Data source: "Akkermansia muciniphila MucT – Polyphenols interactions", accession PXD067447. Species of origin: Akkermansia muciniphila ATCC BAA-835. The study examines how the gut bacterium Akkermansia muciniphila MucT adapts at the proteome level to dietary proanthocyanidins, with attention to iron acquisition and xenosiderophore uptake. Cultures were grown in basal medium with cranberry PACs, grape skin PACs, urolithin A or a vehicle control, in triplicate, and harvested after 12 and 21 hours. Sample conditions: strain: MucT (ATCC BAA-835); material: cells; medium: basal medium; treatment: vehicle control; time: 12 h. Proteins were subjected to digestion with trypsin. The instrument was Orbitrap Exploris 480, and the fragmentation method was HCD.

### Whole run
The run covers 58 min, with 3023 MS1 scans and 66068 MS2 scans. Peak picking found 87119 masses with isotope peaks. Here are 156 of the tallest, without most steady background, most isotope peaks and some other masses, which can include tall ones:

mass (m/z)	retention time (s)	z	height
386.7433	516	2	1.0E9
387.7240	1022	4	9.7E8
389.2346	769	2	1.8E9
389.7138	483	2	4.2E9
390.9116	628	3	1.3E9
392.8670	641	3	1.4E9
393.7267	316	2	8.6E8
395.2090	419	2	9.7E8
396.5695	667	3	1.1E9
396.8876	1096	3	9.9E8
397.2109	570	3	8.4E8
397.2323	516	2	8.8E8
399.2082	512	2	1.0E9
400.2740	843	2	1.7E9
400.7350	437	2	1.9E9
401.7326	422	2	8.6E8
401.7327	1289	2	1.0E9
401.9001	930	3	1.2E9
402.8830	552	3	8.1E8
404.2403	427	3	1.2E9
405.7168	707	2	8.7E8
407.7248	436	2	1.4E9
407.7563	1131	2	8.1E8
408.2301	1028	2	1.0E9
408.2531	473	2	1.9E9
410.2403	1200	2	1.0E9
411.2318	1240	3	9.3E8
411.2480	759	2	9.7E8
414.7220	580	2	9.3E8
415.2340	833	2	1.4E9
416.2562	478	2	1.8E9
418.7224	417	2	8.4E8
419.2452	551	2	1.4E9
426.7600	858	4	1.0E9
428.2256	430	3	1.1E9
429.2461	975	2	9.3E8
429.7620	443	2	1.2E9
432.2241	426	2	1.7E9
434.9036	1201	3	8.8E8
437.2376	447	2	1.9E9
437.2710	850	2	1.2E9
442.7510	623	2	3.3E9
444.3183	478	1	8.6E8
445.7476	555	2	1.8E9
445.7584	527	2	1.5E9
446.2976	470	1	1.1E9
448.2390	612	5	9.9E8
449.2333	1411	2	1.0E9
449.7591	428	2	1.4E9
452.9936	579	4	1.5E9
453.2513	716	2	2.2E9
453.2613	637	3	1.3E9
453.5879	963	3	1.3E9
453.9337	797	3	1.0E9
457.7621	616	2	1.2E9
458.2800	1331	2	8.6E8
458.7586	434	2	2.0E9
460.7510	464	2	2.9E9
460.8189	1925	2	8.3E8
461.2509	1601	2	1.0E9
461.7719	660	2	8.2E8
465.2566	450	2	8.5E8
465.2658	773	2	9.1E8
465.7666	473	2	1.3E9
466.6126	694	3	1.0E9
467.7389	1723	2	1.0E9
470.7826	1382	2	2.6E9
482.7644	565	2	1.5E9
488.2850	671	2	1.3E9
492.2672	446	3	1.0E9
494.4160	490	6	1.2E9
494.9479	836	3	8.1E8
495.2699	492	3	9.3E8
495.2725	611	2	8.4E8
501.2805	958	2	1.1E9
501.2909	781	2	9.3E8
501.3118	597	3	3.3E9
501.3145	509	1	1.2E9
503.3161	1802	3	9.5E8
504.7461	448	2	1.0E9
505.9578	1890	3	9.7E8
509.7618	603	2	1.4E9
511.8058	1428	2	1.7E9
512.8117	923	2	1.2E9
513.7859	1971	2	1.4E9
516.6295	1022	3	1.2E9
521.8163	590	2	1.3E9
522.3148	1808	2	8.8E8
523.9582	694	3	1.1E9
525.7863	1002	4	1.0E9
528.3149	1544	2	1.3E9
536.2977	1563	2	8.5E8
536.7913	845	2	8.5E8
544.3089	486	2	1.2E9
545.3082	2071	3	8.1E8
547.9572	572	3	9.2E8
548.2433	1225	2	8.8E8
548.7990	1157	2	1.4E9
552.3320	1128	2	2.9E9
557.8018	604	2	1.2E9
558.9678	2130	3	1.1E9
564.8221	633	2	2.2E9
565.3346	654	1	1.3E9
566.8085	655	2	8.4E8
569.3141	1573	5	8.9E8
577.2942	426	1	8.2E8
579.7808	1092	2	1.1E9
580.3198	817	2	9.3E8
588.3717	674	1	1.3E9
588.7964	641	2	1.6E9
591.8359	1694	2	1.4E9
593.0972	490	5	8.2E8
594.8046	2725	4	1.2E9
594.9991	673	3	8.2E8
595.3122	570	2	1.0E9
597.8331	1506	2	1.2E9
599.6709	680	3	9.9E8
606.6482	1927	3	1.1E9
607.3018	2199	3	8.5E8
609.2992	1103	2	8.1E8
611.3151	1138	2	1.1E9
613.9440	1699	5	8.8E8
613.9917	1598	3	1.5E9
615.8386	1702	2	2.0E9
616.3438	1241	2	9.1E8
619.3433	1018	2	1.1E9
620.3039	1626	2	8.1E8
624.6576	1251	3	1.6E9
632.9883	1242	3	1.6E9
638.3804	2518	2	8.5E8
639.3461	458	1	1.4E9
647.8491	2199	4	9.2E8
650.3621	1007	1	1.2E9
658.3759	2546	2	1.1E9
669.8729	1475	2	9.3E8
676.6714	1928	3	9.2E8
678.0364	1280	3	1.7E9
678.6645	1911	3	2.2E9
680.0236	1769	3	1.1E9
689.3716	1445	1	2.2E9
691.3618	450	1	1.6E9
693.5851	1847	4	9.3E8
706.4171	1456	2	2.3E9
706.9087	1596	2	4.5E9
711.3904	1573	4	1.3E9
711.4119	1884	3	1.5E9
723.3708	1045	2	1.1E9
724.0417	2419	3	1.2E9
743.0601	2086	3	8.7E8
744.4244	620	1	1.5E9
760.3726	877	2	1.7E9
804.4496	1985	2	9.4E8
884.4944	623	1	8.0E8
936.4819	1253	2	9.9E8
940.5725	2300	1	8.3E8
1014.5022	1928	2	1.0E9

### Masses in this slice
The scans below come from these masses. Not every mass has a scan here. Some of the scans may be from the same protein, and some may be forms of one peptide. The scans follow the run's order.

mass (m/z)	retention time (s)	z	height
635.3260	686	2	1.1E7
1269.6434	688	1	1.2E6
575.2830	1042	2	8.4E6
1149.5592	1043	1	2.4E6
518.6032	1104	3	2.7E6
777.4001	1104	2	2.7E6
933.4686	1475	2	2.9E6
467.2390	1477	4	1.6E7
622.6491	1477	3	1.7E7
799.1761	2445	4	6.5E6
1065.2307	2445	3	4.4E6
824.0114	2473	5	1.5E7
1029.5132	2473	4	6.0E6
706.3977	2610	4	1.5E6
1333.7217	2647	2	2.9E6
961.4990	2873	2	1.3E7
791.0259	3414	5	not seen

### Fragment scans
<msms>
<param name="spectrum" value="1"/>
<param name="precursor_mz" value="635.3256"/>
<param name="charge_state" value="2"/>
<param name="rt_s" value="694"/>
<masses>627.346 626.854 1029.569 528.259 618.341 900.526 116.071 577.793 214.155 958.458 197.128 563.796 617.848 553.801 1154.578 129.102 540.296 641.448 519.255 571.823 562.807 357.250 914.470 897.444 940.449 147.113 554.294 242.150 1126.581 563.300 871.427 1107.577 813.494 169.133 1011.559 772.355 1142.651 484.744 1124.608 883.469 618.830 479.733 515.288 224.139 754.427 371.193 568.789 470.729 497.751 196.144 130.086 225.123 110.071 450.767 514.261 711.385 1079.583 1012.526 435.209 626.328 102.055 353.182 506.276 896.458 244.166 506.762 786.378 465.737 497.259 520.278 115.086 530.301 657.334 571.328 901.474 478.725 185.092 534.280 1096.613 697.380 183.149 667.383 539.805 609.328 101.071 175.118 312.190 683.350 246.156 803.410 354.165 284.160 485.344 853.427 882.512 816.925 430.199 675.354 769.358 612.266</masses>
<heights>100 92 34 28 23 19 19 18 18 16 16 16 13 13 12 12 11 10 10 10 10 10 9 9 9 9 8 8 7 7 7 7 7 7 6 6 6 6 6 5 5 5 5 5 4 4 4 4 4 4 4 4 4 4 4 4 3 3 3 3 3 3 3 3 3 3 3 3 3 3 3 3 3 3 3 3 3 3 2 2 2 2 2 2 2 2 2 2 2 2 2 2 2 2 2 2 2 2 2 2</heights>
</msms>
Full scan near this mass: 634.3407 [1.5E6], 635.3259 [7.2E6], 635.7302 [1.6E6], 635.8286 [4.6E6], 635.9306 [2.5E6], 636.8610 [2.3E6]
Peptide: REKQDDVSPVP, 0.99
Interpreted peaks: 116.071 -> y1+, 312.190 -> y3+, 657.334 -> b5+, 772.355 -> b6+, 871.427 -> b7+, 958.458 -> b8+, 479.733 -> b8++, 528.259 -> b9++, 1154.578 -> b10+, 577.793 -> b10++, 197.128 -> y2-H2O+, 940.449 -> b8-H2O+, 470.729 -> b8-H2O++, 519.255 -> b9-H2O++, 568.789 -> b10-H2O++, 1126.581 -> a10+, 101.071 -> imm. Q, 102.055 -> imm. E

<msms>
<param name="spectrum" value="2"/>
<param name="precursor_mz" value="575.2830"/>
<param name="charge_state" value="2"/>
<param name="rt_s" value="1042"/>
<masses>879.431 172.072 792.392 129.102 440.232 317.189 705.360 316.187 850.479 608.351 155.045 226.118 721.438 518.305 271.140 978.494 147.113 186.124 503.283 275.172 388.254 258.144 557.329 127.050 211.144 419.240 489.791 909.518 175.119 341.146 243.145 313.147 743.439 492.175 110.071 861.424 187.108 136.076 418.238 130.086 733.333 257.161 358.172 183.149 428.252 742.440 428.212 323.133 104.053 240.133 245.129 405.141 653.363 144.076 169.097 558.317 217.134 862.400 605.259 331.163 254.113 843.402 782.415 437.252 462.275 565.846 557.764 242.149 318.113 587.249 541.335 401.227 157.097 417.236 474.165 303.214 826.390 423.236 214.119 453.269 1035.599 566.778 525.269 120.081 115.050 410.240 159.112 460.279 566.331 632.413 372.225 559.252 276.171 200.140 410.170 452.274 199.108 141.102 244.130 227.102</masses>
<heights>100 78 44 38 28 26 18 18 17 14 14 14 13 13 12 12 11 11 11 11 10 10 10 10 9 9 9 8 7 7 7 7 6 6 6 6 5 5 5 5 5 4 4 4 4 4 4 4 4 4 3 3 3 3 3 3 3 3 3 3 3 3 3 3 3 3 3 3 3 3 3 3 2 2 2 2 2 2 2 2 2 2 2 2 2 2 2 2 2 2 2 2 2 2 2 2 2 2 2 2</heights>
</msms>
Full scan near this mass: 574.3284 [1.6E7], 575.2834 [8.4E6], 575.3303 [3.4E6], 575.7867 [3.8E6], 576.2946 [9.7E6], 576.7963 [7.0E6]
Peptide: GNVSSMADLQK, 0.99
Interpreted peaks: 147.113 -> y1+, 275.172 -> y2+, 388.254 -> y3+, 503.283 -> y4+, 705.360 -> y6+, 792.392 -> y7+, 879.431 -> y8+, 978.494 -> y9+, 172.072 -> b2+, 271.140 -> b3+, 358.172 -> b4+, 129.102 -> y1-H2O+, 130.086 -> y1-NH3+, 257.161 -> y2-H2O+, 258.144 -> y2-NH3+, 862.400 -> y8-NH3+, 155.045 -> b2-NH3+, 254.113 -> b3-NH3+, 341.146 -> b4-NH3+, 144.076 -> a2+, 243.145 -> a3+, 159.112 -> internal-VS-CO, 169.097 -> internal-VS-H2O, 186.124 -> internal-NV-CO, 187.108 -> internal-VS, 214.119 -> internal-NV, 242.149 -> internal-LQ, 318.113 -> internal-MAD, 405.141 -> internal-SMAD, 428.212 -> internal-ADLQ, 104.053 -> imm. M

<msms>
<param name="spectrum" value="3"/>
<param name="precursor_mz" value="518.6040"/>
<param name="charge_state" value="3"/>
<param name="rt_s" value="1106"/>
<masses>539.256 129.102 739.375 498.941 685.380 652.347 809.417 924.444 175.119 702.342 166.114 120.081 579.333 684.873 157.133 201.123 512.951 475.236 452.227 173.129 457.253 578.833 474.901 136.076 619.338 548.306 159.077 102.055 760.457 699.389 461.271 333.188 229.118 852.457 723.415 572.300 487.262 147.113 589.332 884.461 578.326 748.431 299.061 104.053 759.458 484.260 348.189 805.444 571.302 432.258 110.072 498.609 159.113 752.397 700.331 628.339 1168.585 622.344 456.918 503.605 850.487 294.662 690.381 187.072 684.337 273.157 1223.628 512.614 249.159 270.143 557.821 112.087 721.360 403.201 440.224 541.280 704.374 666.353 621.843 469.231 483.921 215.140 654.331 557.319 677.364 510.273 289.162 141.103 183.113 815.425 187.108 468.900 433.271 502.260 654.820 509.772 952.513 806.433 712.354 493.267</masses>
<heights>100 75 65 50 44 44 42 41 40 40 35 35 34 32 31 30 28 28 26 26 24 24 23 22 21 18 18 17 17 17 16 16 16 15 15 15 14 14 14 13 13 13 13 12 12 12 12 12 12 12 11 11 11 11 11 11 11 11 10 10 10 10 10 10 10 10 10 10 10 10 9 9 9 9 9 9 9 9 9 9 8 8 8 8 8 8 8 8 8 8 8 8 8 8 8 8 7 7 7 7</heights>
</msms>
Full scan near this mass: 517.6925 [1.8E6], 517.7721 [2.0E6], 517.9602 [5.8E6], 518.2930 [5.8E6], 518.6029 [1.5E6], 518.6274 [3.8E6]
Peptide: TGKNTAELSLSYNR, 0.99
Interpreted peaks: 175.119 -> y1+, 289.162 -> y2+, 452.227 -> y3+, 539.256 -> y4+, 652.347 -> y5+, 739.375 -> y6+, 852.457 -> y7+, 159.077 -> b2+, 502.260 -> b5+, 702.342 -> b7+, 815.425 -> b8+, 721.360 -> y6-H2O+, 270.143 -> b3-NH3+, 684.337 -> b7-H2O+, 102.055 -> imm. E, 112.087 -> imm. R-NH3, 136.076 -> imm. Y
Probably mixed in: VSTVSEFSVADGKTK/3 at m/z 518.94, with 147.113 -> y1+, 187.108 -> b2+, 548.306 -> y5+, 619.338 -> y6+, 805.444 -> y8+, 952.513 -> y9+, 1168.585 -> y11+

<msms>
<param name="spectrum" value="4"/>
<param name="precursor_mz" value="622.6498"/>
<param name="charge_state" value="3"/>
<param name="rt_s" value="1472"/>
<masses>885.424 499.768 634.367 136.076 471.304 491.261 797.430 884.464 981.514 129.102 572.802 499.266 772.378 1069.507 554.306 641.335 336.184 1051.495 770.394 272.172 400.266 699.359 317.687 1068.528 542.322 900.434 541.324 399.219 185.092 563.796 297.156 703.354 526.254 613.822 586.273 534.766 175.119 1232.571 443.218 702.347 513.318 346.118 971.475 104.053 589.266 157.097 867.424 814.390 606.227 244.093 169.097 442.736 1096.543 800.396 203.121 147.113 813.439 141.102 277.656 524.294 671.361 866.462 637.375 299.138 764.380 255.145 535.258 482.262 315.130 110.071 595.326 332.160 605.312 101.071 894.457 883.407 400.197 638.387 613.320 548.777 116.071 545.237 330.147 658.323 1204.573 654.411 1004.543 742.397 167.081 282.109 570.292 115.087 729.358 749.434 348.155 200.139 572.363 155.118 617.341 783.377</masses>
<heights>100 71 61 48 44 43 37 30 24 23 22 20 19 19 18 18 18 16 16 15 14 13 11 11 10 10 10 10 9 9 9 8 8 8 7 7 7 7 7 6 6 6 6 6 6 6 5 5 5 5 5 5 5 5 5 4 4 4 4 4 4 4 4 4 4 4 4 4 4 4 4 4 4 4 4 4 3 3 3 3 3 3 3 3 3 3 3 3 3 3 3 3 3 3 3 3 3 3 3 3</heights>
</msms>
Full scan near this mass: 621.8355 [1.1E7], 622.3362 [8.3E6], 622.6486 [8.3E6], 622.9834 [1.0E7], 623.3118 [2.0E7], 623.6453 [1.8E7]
Peptide: AGDRWIADPSYYAKPR, 0.99
Interpreted peaks: 175.119 -> y1+, 272.172 -> y2+, 400.266 -> y3+, 471.304 -> y4+, 634.367 -> y5+, 317.687 -> y5++, 797.430 -> y6+, 399.219 -> y6++, 884.464 -> y7+, 442.736 -> y7++, 981.514 -> y8+, 491.261 -> y8++, 1096.543 -> y9+, 548.777 -> y9++, 244.093 -> b3+, 400.197 -> b4+, 586.273 -> b5+, 699.359 -> b6+, 770.394 -> b7+, 885.424 -> b8+, 443.218 -> b8++, 1069.507 -> b10+, 535.258 -> b10++, 1232.571 -> b11+, 255.145 -> y2-NH3+, 617.341 -> y5-NH3+, 482.262 -> y8-H2O++, 1051.495 -> b10-H2O+, 526.254 -> b10-H2O++, 101.071 -> a2+, 671.361 -> a6+, 742.397 -> a7+, 1204.573 -> a11+, 157.097 -> internal-PS-CO, 167.081 -> internal-PS-H2O, 185.092 -> internal-PS, 200.139 -> internal-AK, 330.147 -> internal-PSY-H2O, 348.155 -> internal-PSY, 136.076 -> imm. Y
Probably mixed in: VMNEAIAAPAQMSPNAPR/3 at m/z 623.31, with 545.237 -> b5+, 554.306 -> y5+, 641.335 -> y6+, 658.323 -> b6+, 729.358 -> b7+, 772.378 -> y7+, 800.396 -> b8+, 900.434 -> y8+, 971.475 -> y9+, 1068.528 -> y10+

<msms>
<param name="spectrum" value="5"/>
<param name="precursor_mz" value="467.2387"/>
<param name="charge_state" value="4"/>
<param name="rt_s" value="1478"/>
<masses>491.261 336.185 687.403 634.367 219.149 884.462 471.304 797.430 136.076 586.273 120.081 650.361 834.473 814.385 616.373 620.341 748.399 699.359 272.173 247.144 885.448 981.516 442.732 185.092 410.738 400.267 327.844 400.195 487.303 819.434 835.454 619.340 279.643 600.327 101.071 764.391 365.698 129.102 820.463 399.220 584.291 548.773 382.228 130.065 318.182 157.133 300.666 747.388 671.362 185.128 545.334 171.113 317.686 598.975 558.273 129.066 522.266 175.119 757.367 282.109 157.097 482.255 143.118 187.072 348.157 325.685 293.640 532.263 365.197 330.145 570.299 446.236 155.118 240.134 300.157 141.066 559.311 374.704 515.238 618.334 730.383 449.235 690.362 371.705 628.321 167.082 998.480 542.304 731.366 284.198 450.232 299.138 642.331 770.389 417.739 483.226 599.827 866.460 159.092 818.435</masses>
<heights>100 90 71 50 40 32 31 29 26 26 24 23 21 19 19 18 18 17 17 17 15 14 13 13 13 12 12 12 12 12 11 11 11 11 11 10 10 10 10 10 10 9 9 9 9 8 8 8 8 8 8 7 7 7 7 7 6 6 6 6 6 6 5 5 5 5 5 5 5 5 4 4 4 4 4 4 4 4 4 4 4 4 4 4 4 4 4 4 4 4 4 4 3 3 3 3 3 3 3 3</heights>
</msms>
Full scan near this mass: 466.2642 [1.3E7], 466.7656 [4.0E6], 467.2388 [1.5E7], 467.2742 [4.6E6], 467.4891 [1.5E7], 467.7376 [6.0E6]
Same neutral mass as scan 4, in a different charge state and at about the same time. The peaks in common include scan 4's y5++, y6+, y6++, y7+, y7++, y8+, y8++ and y9++.
Peptide: AGDRWIADPSYYAKPR, 0.99
Interpreted peaks: 175.119 -> y1+, 272.173 -> y2+, 400.267 -> y3+, 471.304 -> y4+, 634.367 -> y5+, 317.686 -> y5++, 797.430 -> y6+, 399.220 -> y6++, 884.462 -> y7+, 442.732 -> y7++, 981.516 -> y8+, 491.261 -> y8++, 327.844 -> y8+++, 548.773 -> y9++, 584.291 -> y10++, 598.975 -> y15+++, 129.066 -> b2+, 400.195 -> b4+, 586.273 -> b5+, 293.640 -> b5++, 699.359 -> b6+, 770.389 -> b7+, 532.263 -> b14+++, 866.460 -> y7-H2O+, 482.255 -> y8-H2O++, 483.226 -> b9-NH3++, 101.071 -> a2+, 671.362 -> a6+, 300.157 -> internal-IAD, 330.145 -> internal-PSY-H2O, 348.157 -> internal-PSY, 515.238 -> internal-GDRW, 136.076 -> imm. Y, 159.092 -> imm. W
Probably mixed in: VFAAGELVK/2 at m/z 467.27, with 247.144 -> b2+, 318.182 -> b3+, 446.236 -> b5+, 687.403 -> y7+, 834.473 -> y8+

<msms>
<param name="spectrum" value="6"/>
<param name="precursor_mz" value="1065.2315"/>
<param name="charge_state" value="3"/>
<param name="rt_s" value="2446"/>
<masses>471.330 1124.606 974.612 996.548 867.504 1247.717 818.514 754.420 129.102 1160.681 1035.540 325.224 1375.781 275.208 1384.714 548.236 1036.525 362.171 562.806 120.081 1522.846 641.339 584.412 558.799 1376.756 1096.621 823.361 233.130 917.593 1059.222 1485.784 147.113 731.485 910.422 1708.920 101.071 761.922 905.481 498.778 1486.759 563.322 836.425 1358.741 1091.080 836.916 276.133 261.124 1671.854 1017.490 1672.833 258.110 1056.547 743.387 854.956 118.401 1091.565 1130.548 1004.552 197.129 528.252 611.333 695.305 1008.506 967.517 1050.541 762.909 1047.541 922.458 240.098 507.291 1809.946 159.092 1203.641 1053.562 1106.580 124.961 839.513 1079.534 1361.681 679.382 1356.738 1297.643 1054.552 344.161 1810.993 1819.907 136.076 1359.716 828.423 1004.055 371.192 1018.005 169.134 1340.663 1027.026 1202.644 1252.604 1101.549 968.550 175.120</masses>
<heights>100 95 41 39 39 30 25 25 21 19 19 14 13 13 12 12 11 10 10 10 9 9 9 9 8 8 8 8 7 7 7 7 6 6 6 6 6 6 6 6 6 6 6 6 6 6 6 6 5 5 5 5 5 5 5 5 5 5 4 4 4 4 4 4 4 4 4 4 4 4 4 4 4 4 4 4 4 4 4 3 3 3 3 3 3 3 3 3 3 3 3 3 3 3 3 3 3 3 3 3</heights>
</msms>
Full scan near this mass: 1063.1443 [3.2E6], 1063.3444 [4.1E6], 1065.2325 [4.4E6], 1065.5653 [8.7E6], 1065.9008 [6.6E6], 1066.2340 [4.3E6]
Peptide: AGENRILIEQPYTGEFQSWGVSFIPVKK, 0.99
Interpreted peaks: 147.113 -> y1+, 275.208 -> y2+, 471.330 -> y4+, 584.412 -> y5+, 731.485 -> y6+, 818.514 -> y7+, 917.593 -> y8+, 974.612 -> y9+, 1160.681 -> y10+, 1247.717 -> y11+, 1375.781 -> y12+, 1522.846 -> y13+, 761.922 -> y13++, 1708.920 -> y15+, 854.956 -> y15++, 1809.946 -> y16+, 905.481 -> y16++, 1035.540 -> y18++, 258.110 -> b3+, 528.252 -> b5+, 641.339 -> b6+, 754.420 -> b7+, 867.504 -> b8+, 996.548 -> b9+, 498.778 -> b9++, 1124.606 -> b10+, 562.806 -> b10++, 611.333 -> b11++, 1384.714 -> b12+, 1485.784 -> b13+, 743.387 -> b13++, 1671.854 -> b15+, 836.425 -> b15++, 1017.490 -> b18++, 129.102 -> y1-H2O+, 1358.741 -> y12-NH3+, 679.382 -> y12-H2O++, 1027.026 -> y18-NH3++, 240.098 -> b3-H2O+, 1203.641 -> b11-H2O+, 1008.506 -> b18-H2O++, 1101.549 -> b19-H2O++, 1130.548 -> b20-NH3++, 101.071 -> a2+, 839.513 -> a8+, 968.550 -> a9+, 1059.222 -> precursor-H2O+++, 169.134 -> internal-PV-CO, 197.129 -> internal-PV, 233.130 -> internal-PY-CO, 261.124 -> internal-PY, 276.133 -> internal-FQ, 325.224 -> internal-PVK, 344.161 -> internal-PYT-H2O, 362.171 -> internal-PYT, 371.192 -> internal-IEQ, 548.236 -> internal-PYTGE, 695.305 -> internal-PYTGEF, 120.081 -> imm. F, 136.076 -> imm. Y, 159.092 -> imm. W

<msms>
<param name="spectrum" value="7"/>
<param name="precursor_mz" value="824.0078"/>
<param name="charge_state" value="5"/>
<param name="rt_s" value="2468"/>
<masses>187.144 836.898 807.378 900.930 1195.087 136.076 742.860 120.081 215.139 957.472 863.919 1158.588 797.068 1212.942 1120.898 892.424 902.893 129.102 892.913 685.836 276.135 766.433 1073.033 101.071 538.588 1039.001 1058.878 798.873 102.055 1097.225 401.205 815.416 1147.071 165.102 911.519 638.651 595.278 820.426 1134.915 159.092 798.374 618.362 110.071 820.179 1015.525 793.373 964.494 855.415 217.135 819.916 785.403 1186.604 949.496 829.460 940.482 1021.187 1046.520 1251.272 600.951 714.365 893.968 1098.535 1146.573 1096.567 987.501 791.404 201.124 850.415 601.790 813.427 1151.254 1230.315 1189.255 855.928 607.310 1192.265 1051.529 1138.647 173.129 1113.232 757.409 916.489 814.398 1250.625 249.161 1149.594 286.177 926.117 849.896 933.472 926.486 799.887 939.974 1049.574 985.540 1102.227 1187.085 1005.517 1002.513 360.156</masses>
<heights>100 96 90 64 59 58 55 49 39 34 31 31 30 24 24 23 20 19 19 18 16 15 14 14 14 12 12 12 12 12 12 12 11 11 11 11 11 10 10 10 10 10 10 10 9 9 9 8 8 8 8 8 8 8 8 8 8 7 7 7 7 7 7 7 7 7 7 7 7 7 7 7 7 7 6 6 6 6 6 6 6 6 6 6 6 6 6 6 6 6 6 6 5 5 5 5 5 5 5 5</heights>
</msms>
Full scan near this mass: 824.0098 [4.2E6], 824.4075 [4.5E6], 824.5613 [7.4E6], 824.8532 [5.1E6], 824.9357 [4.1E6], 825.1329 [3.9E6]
Peptide: RYEKHTWNSPANEIPFDNEEFWWARPPVPFQVK with an M+1 precursor, 0.90
Interpreted peaks: 618.362 -> y5+, 911.519 -> y8+, 829.460 -> y13++, 893.968 -> y14++, 1015.525 -> y16++, 1073.033 -> y17++, 1146.573 -> y18++, 1195.087 -> y19++, 797.068 -> y19+++, 714.365 -> b5+, 815.416 -> b6+, 601.790 -> b9++, 685.836 -> b11++, 742.860 -> b12++, 807.378 -> b13++, 538.588 -> b13+++, 863.919 -> b14++, 129.102 -> y1-H2O+, 949.496 -> y15-H2O++, 798.873 -> b13-NH3++, 855.415 -> b14-NH3++, 360.156 -> internal-PFD, 101.071 -> imm. Q, 102.055 -> imm. E, 110.071 -> imm. H, 120.081 -> imm. F, 136.076 -> imm. Y, 159.092 -> imm. W, 1147.071 -> y18++ isotope

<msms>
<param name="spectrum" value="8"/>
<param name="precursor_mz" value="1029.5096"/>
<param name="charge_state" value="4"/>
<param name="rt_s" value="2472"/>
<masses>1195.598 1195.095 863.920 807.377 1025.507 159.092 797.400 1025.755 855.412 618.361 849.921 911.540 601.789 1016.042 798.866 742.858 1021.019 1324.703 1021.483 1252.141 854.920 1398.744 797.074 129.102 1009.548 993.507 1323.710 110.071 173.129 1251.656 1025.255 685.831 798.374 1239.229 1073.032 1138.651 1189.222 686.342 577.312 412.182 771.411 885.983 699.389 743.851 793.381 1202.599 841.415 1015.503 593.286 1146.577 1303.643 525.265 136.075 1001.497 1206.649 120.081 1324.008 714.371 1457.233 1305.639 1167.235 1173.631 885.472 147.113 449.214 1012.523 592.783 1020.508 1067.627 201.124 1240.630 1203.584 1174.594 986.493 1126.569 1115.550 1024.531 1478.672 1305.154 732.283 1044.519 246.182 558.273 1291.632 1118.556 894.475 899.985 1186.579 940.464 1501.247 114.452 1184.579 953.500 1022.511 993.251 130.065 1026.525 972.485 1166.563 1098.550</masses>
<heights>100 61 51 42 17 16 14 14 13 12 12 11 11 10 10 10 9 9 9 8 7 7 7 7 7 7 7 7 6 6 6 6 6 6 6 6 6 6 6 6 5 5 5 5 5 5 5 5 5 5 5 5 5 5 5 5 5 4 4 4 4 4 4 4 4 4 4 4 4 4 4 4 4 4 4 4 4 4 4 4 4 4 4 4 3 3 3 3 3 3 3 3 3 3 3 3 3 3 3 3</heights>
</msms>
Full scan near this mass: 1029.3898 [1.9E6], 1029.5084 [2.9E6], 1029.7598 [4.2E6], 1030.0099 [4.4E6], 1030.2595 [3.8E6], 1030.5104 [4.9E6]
Peptide: RYEKHTWNSPANEIPFDNEEFWWARPPVPFQVK, 0.99
Interpreted peaks: 147.113 -> y1+, 246.182 -> y2+, 618.361 -> y5+, 911.540 -> y8+, 1067.627 -> y9+, 1015.503 -> y16++, 1073.032 -> y17++, 1146.577 -> y18++, 1195.095 -> y19++, 797.074 -> y19+++, 1251.656 -> y20++, 1457.233 -> y24++, 449.214 -> b3+, 577.312 -> b4+, 714.371 -> b5+, 1001.497 -> b7+, 1115.550 -> b8+, 558.273 -> b8++, 601.789 -> b9++, 685.831 -> b11++, 742.858 -> b12++, 807.377 -> b13++, 863.920 -> b14++, 1166.563 -> b28+++, 129.102 -> y1-H2O+, 885.472 -> y14-NH3++, 1186.579 -> y19-NH3++, 797.400 -> b6-H2O+, 1184.579 -> b9-H2O+, 592.783 -> b9-H2O++, 593.286 -> b9-NH3++, 798.866 -> b13-NH3++, 854.920 -> b14-H2O++, 855.412 -> b14-NH3++, 1025.255 -> precursor-NH3++++, 412.182 -> internal-PANE, 525.265 -> internal-PANEI, 732.283 -> internal-PFDNEE, 110.071 -> imm. H, 120.081 -> imm. F, 136.075 -> imm. Y, 159.092 -> imm. W, 1025.507 -> precursor-NH3++++ isotope, 1025.755 -> precursor-NH3++++ 2nd isotope, 1195.598 -> y19++ isotope

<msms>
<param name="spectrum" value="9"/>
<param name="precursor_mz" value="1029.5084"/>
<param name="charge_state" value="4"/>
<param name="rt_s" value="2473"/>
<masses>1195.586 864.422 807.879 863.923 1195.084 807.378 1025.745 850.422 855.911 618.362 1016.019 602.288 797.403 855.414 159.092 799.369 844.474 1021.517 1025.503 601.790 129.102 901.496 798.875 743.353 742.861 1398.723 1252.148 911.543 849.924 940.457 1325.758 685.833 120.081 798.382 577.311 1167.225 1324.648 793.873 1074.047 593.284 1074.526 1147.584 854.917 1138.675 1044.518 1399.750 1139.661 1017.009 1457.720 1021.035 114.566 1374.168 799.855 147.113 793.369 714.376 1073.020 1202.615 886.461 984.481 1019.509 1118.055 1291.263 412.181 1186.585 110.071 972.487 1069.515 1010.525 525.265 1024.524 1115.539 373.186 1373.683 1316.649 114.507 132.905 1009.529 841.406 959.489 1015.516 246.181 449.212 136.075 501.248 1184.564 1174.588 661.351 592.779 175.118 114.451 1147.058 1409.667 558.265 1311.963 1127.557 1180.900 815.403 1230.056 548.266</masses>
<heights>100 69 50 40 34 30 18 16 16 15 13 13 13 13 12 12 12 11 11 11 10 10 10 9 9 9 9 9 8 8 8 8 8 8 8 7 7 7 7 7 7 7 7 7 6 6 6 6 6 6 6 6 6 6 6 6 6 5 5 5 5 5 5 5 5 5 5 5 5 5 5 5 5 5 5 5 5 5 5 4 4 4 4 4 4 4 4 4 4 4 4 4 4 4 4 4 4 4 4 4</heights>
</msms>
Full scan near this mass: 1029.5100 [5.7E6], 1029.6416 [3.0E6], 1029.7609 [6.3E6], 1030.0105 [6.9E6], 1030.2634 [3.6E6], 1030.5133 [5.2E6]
The same precursor as scan 8 and at about the same time. Shared peaks include that scan's b14++, y1+, y2+, y5+, y8+, y16++, y17++ and y19++.
Peptide: RYEKHTWNSPANEIPFDNEEFWWARPPVPFQVK, 0.99
Interpreted peaks: 147.113 -> y1+, 246.181 -> y2+, 618.362 -> y5+, 911.543 -> y8+, 1138.675 -> y10+, 1015.516 -> y16++, 1073.020 -> y17++, 1195.084 -> y19++, 449.212 -> b3+, 577.311 -> b4+, 714.376 -> b5+, 815.403 -> b6+, 501.248 -> b7++, 1115.539 -> b8+, 558.265 -> b8++, 601.790 -> b9++, 685.833 -> b11++, 742.861 -> b12++, 807.378 -> b13++, 863.923 -> b14++, 129.102 -> y1-H2O+, 1186.585 -> y19-NH3++, 797.403 -> b6-H2O+, 798.382 -> b6-NH3+, 984.481 -> b7-NH3+, 1184.564 -> b9-H2O+, 592.779 -> b9-H2O++, 593.284 -> b9-NH3++, 798.875 -> b13-NH3++, 854.917 -> b14-H2O++, 855.414 -> b14-NH3++, 373.186 -> internal-PFQ, 412.181 -> internal-PANE, 525.265 -> internal-PANEI, 110.071 -> imm. H, 120.081 -> imm. F, 136.075 -> imm. Y, 159.092 -> imm. W, 602.288 -> b9++ isotope, 807.879 -> b13++ isotope, 855.911 -> b14-NH3++ isotope, 864.422 -> b14++ isotope

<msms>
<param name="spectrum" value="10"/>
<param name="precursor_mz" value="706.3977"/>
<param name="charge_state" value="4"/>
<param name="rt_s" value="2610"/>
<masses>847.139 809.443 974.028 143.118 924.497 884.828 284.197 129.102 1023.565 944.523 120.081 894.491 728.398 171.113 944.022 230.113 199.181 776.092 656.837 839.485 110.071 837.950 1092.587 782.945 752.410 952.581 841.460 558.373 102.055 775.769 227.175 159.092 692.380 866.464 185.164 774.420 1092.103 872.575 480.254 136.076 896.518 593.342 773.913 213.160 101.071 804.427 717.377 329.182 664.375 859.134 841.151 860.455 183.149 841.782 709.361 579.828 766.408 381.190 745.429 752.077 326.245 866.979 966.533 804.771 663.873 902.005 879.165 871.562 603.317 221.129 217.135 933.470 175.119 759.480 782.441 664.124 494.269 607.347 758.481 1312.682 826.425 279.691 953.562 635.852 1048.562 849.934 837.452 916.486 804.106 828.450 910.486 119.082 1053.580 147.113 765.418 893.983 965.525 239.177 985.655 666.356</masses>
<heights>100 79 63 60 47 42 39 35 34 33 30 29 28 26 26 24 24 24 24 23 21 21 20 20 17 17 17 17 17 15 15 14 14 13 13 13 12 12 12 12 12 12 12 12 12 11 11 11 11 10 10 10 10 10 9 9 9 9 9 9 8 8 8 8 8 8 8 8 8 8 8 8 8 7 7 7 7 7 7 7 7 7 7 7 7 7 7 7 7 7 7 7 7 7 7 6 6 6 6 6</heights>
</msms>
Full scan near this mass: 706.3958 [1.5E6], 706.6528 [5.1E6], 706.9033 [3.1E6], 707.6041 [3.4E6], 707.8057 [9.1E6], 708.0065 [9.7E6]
Peptide: GLILTAAHVVGGDEIMRVVFADGRVVK, 0.99
Interpreted peaks: 147.113 -> y1+, 558.373 -> y5+, 279.691 -> y5++, 745.429 -> y13++, 924.497 -> y17++, 974.028 -> y18++, 1023.565 -> y19++, 1092.103 -> y20++, 728.398 -> y20+++, 752.077 -> y21+++, 809.443 -> y23+++, 847.139 -> y24+++, 884.828 -> y25+++, 663.873 -> y25++++, 171.113 -> b2+, 284.197 -> b3+, 966.533 -> b19++, 129.102 -> y1-H2O+, 965.525 -> y18-NH3++, 143.118 -> a2+, 199.181 -> internal-LI-CO, 227.175 -> internal-LI, 381.190 -> internal-TAAH, 102.055 -> imm. E, 110.071 -> imm. H, 120.081 -> imm. F, 664.124 -> y25++++ isotope, 664.375 -> y25++++ 2nd isotope, 752.410 -> y21+++ isotope

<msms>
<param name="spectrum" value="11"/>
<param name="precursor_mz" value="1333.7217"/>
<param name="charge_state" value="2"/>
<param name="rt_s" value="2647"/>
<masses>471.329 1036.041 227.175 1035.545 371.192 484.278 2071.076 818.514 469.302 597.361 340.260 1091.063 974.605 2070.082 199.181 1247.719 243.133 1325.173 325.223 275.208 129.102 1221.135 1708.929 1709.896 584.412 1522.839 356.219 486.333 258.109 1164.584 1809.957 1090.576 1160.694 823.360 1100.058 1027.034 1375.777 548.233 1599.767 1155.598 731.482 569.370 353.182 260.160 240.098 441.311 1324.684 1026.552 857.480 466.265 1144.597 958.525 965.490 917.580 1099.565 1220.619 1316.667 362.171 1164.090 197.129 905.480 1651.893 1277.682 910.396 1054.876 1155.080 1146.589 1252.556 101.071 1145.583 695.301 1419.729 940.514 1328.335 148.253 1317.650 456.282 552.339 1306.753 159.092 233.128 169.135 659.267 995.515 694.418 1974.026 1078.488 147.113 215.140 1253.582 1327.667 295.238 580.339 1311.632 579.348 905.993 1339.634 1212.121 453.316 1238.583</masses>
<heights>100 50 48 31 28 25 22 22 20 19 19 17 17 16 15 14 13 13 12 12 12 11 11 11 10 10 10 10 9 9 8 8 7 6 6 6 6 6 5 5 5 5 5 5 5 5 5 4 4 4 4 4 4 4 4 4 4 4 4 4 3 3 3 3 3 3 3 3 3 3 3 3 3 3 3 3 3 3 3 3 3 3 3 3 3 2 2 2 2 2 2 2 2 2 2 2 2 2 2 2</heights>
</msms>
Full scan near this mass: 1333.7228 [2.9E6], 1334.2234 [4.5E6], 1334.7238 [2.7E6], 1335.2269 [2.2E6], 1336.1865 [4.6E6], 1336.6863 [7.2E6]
Against scan 6, the neutral mass is about 527.24 Da lighter. Shared peaks include that scan's y10+, y11+, y12+, y13+, y15+, y16+, y16++ and y18++. Shifted by that mass: scan 6's b7+ to 227.175 (b2+ here), b8+ to 340.260 (b3+ here), b9+ to 469.302 (b4+ here), b10+ to 597.361 (b5+ here), b12+ to 857.480 (b7+ here).
Peptide: ILIEQPYTGEFQSWGVSFIPVKK, 0.99
Interpreted peaks: 147.113 -> y1+, 275.208 -> y2+, 471.329 -> y4+, 584.412 -> y5+, 731.482 -> y6+, 818.514 -> y7+, 917.580 -> y8+, 974.605 -> y9+, 1160.694 -> y10+, 1247.719 -> y11+, 1375.777 -> y12+, 1522.839 -> y13+, 1651.893 -> y14+, 1708.929 -> y15+, 1809.957 -> y16+, 905.480 -> y16++, 2070.082 -> y18+, 1035.545 -> y18++, 1099.565 -> y19++, 1164.090 -> y20++, 1220.619 -> y21++, 227.175 -> b2+, 340.260 -> b3+, 469.302 -> b4+, 597.361 -> b5+, 694.418 -> b6+, 857.480 -> b7+, 958.525 -> b8+, 1144.597 -> b10+, 1419.729 -> b12+, 129.102 -> y1-H2O+, 453.316 -> y4-H2O+, 1027.034 -> y18-NH3++, 1090.576 -> y19-H2O++, 1091.063 -> y19-NH3++, 1155.080 -> y20-H2O++, 1212.121 -> y21-NH3++, 579.348 -> b5-H2O+, 580.339 -> b5-NH3+, 940.514 -> b8-H2O+, 199.181 -> a2+, 441.311 -> a4+, 569.370 -> a5+, 169.135 -> internal-PV-CO, 197.129 -> internal-PV, 215.140 -> internal-IE-CO, 240.098 -> internal-EQ-H2O, 243.133 -> internal-IE, 258.109 -> internal-EQ, 325.223 -> internal-PVK, 353.182 -> internal-IEQ-H2O, 356.219 -> internal-LIE, 362.171 -> internal-PYT, 371.192 -> internal-IEQ, 484.278 -> internal-LIEQ, 548.233 -> internal-PYTGE, 695.301 -> internal-PYTGEF, 101.071 -> imm. Q, 159.092 -> imm. W, 1036.041 -> y18++ isotope, 1100.058 -> y19++ isotope, 1164.584 -> y20++ isotope, 2071.076 -> y18+ isotope

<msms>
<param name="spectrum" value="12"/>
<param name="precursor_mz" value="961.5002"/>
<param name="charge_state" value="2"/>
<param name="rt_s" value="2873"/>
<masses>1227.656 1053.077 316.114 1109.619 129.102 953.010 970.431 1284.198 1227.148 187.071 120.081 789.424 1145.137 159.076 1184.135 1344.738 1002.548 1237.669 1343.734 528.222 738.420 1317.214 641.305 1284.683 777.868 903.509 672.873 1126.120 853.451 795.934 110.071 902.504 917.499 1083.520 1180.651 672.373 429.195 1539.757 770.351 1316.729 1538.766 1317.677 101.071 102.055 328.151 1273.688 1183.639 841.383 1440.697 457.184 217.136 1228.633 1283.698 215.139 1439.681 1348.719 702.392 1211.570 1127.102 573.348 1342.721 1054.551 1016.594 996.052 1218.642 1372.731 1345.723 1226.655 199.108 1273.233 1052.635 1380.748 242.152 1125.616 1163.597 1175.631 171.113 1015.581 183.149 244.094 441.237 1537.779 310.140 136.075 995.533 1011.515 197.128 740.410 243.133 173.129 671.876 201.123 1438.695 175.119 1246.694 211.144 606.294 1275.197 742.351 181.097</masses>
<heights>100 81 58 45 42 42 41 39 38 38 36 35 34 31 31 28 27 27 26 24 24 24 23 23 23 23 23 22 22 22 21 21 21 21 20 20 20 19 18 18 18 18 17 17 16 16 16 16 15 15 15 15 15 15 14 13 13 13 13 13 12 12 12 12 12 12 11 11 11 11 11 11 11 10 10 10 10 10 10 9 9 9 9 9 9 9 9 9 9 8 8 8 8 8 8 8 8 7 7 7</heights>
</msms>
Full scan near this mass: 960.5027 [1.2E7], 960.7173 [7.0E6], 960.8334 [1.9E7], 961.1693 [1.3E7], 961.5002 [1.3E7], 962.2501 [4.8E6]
Peptide: TPEEAIAILWDYHHVK, 0.45; REQAPRPPM[Oxidation]AEPAEGLR with an M+1 precursor, 0.05
The fragments do not clearly separate these candidates.
Interpreted peaks for the first candidate: 199.108 -> b2+, 328.151 -> b3+, 457.184 -> b4+, 528.222 -> b5+, 641.305 -> b6+, 1539.757 -> b13+, 129.102 -> y1-H2O+, 789.424 -> y13-NH3++, 853.451 -> y14-H2O++, 181.097 -> b2-H2O+, 310.140 -> b3-H2O+, 171.113 -> a2+, 102.055 -> imm. E, 110.071 -> imm. H, 136.075 -> imm. Y
Probably mixed in: DAELSDFIYRVEVPTELISEVRNGK/3 at m/z 960.51, with 187.071 -> b2+, 316.114 -> b3+, 429.195 -> b4+, 902.504 -> y8+, 1015.581 -> y9+, 1342.721 -> y12+

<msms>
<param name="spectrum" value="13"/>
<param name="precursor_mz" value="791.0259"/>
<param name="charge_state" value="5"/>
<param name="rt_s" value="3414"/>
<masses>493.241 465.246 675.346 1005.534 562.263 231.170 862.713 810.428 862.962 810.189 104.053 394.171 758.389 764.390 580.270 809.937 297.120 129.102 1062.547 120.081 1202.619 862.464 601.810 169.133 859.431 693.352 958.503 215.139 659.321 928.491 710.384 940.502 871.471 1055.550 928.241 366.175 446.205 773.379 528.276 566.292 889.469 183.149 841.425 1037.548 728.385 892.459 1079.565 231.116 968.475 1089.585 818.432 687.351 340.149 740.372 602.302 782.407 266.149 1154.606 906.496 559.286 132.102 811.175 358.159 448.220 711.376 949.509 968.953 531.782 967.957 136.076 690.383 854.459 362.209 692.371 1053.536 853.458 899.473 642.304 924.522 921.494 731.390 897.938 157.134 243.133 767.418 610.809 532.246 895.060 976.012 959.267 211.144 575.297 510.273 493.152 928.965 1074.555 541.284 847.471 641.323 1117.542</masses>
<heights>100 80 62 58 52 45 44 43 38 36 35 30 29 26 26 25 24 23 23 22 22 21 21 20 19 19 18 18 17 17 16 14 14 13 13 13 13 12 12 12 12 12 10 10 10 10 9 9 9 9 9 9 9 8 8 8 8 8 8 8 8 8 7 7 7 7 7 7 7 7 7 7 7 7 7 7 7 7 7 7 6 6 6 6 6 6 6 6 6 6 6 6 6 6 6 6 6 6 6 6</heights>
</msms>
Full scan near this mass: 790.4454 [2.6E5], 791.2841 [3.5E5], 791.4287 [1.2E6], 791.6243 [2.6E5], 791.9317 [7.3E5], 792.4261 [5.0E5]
Peptide: no confident match

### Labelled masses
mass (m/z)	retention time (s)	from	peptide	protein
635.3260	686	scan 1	REKQDDVSPVP	beta-N-acetylhexosaminidase (B2UNM1)
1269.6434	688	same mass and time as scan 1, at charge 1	REKQDDVSPVP	beta-N-acetylhexosaminidase (B2UNM1)
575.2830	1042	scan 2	GNVSSMADLQK	Peptidase S1 and S6 chymotrypsin/Hap (B2ULX6)
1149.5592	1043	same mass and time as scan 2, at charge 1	GNVSSMADLQK	Peptidase S1 and S6 chymotrypsin/Hap (B2ULX6)
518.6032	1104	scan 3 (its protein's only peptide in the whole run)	TGKNTAELSLSYNR	Secreted protein (B2UMY8) (rests on one peptide)
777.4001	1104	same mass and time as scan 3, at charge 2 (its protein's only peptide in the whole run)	TGKNTAELSLSYNR	Secreted protein (B2UMY8) (rests on one peptide)
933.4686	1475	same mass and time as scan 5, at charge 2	AGDRWIADPSYYAKPR	beta-N-acetylhexosaminidase (B2UNM1)
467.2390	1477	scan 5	AGDRWIADPSYYAKPR	beta-N-acetylhexosaminidase (B2UNM1)
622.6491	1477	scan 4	AGDRWIADPSYYAKPR	beta-N-acetylhexosaminidase (B2UNM1)
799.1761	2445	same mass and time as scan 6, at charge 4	AGENRILIEQPYTGEFQSWGVSFIPVKK	beta-N-acetylhexosaminidase (B2UNM1)
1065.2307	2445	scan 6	AGENRILIEQPYTGEFQSWGVSFIPVKK	beta-N-acetylhexosaminidase (B2UNM1)
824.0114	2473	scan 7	RYEKHTWNSPANEIPFDNEEFWWARPPVPFQVK with an M+1 precursor	beta-N-acetylhexosaminidase (B2UNM1)
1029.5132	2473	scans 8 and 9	RYEKHTWNSPANEIPFDNEEFWWARPPVPFQVK	beta-N-acetylhexosaminidase (B2UNM1)
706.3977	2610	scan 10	GLILTAAHVVGGDEIMRVVFADGRVVK	Peptidase S1 and S6 chymotrypsin/Hap (B2ULX6)
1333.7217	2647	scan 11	ILIEQPYTGEFQSWGVSFIPVKK	beta-N-acetylhexosaminidase (B2UNM1)
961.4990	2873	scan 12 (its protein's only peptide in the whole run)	TPEEAIAILWDYHHVK (only a guess)	DUF218 domain-containing protein (B2UMN5), if the peptide is right (rests on one peptide)
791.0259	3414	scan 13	no label	-

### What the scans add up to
- Scans 1, 4, 5, 6, 7, 8, 9 and 11: 5 peptides of beta-N-acetylhexosaminidase (Amuc_1924, B2UNM1). These scans cover residues 577-664 of its 664 residues.
- Scans 2 and 10: 2 peptides of Peptidase S1 and S6 chymotrypsin/Hap (Amuc_0176, B2ULX6). These scans cover residues 24-34 and 67-93 of its 334 residues.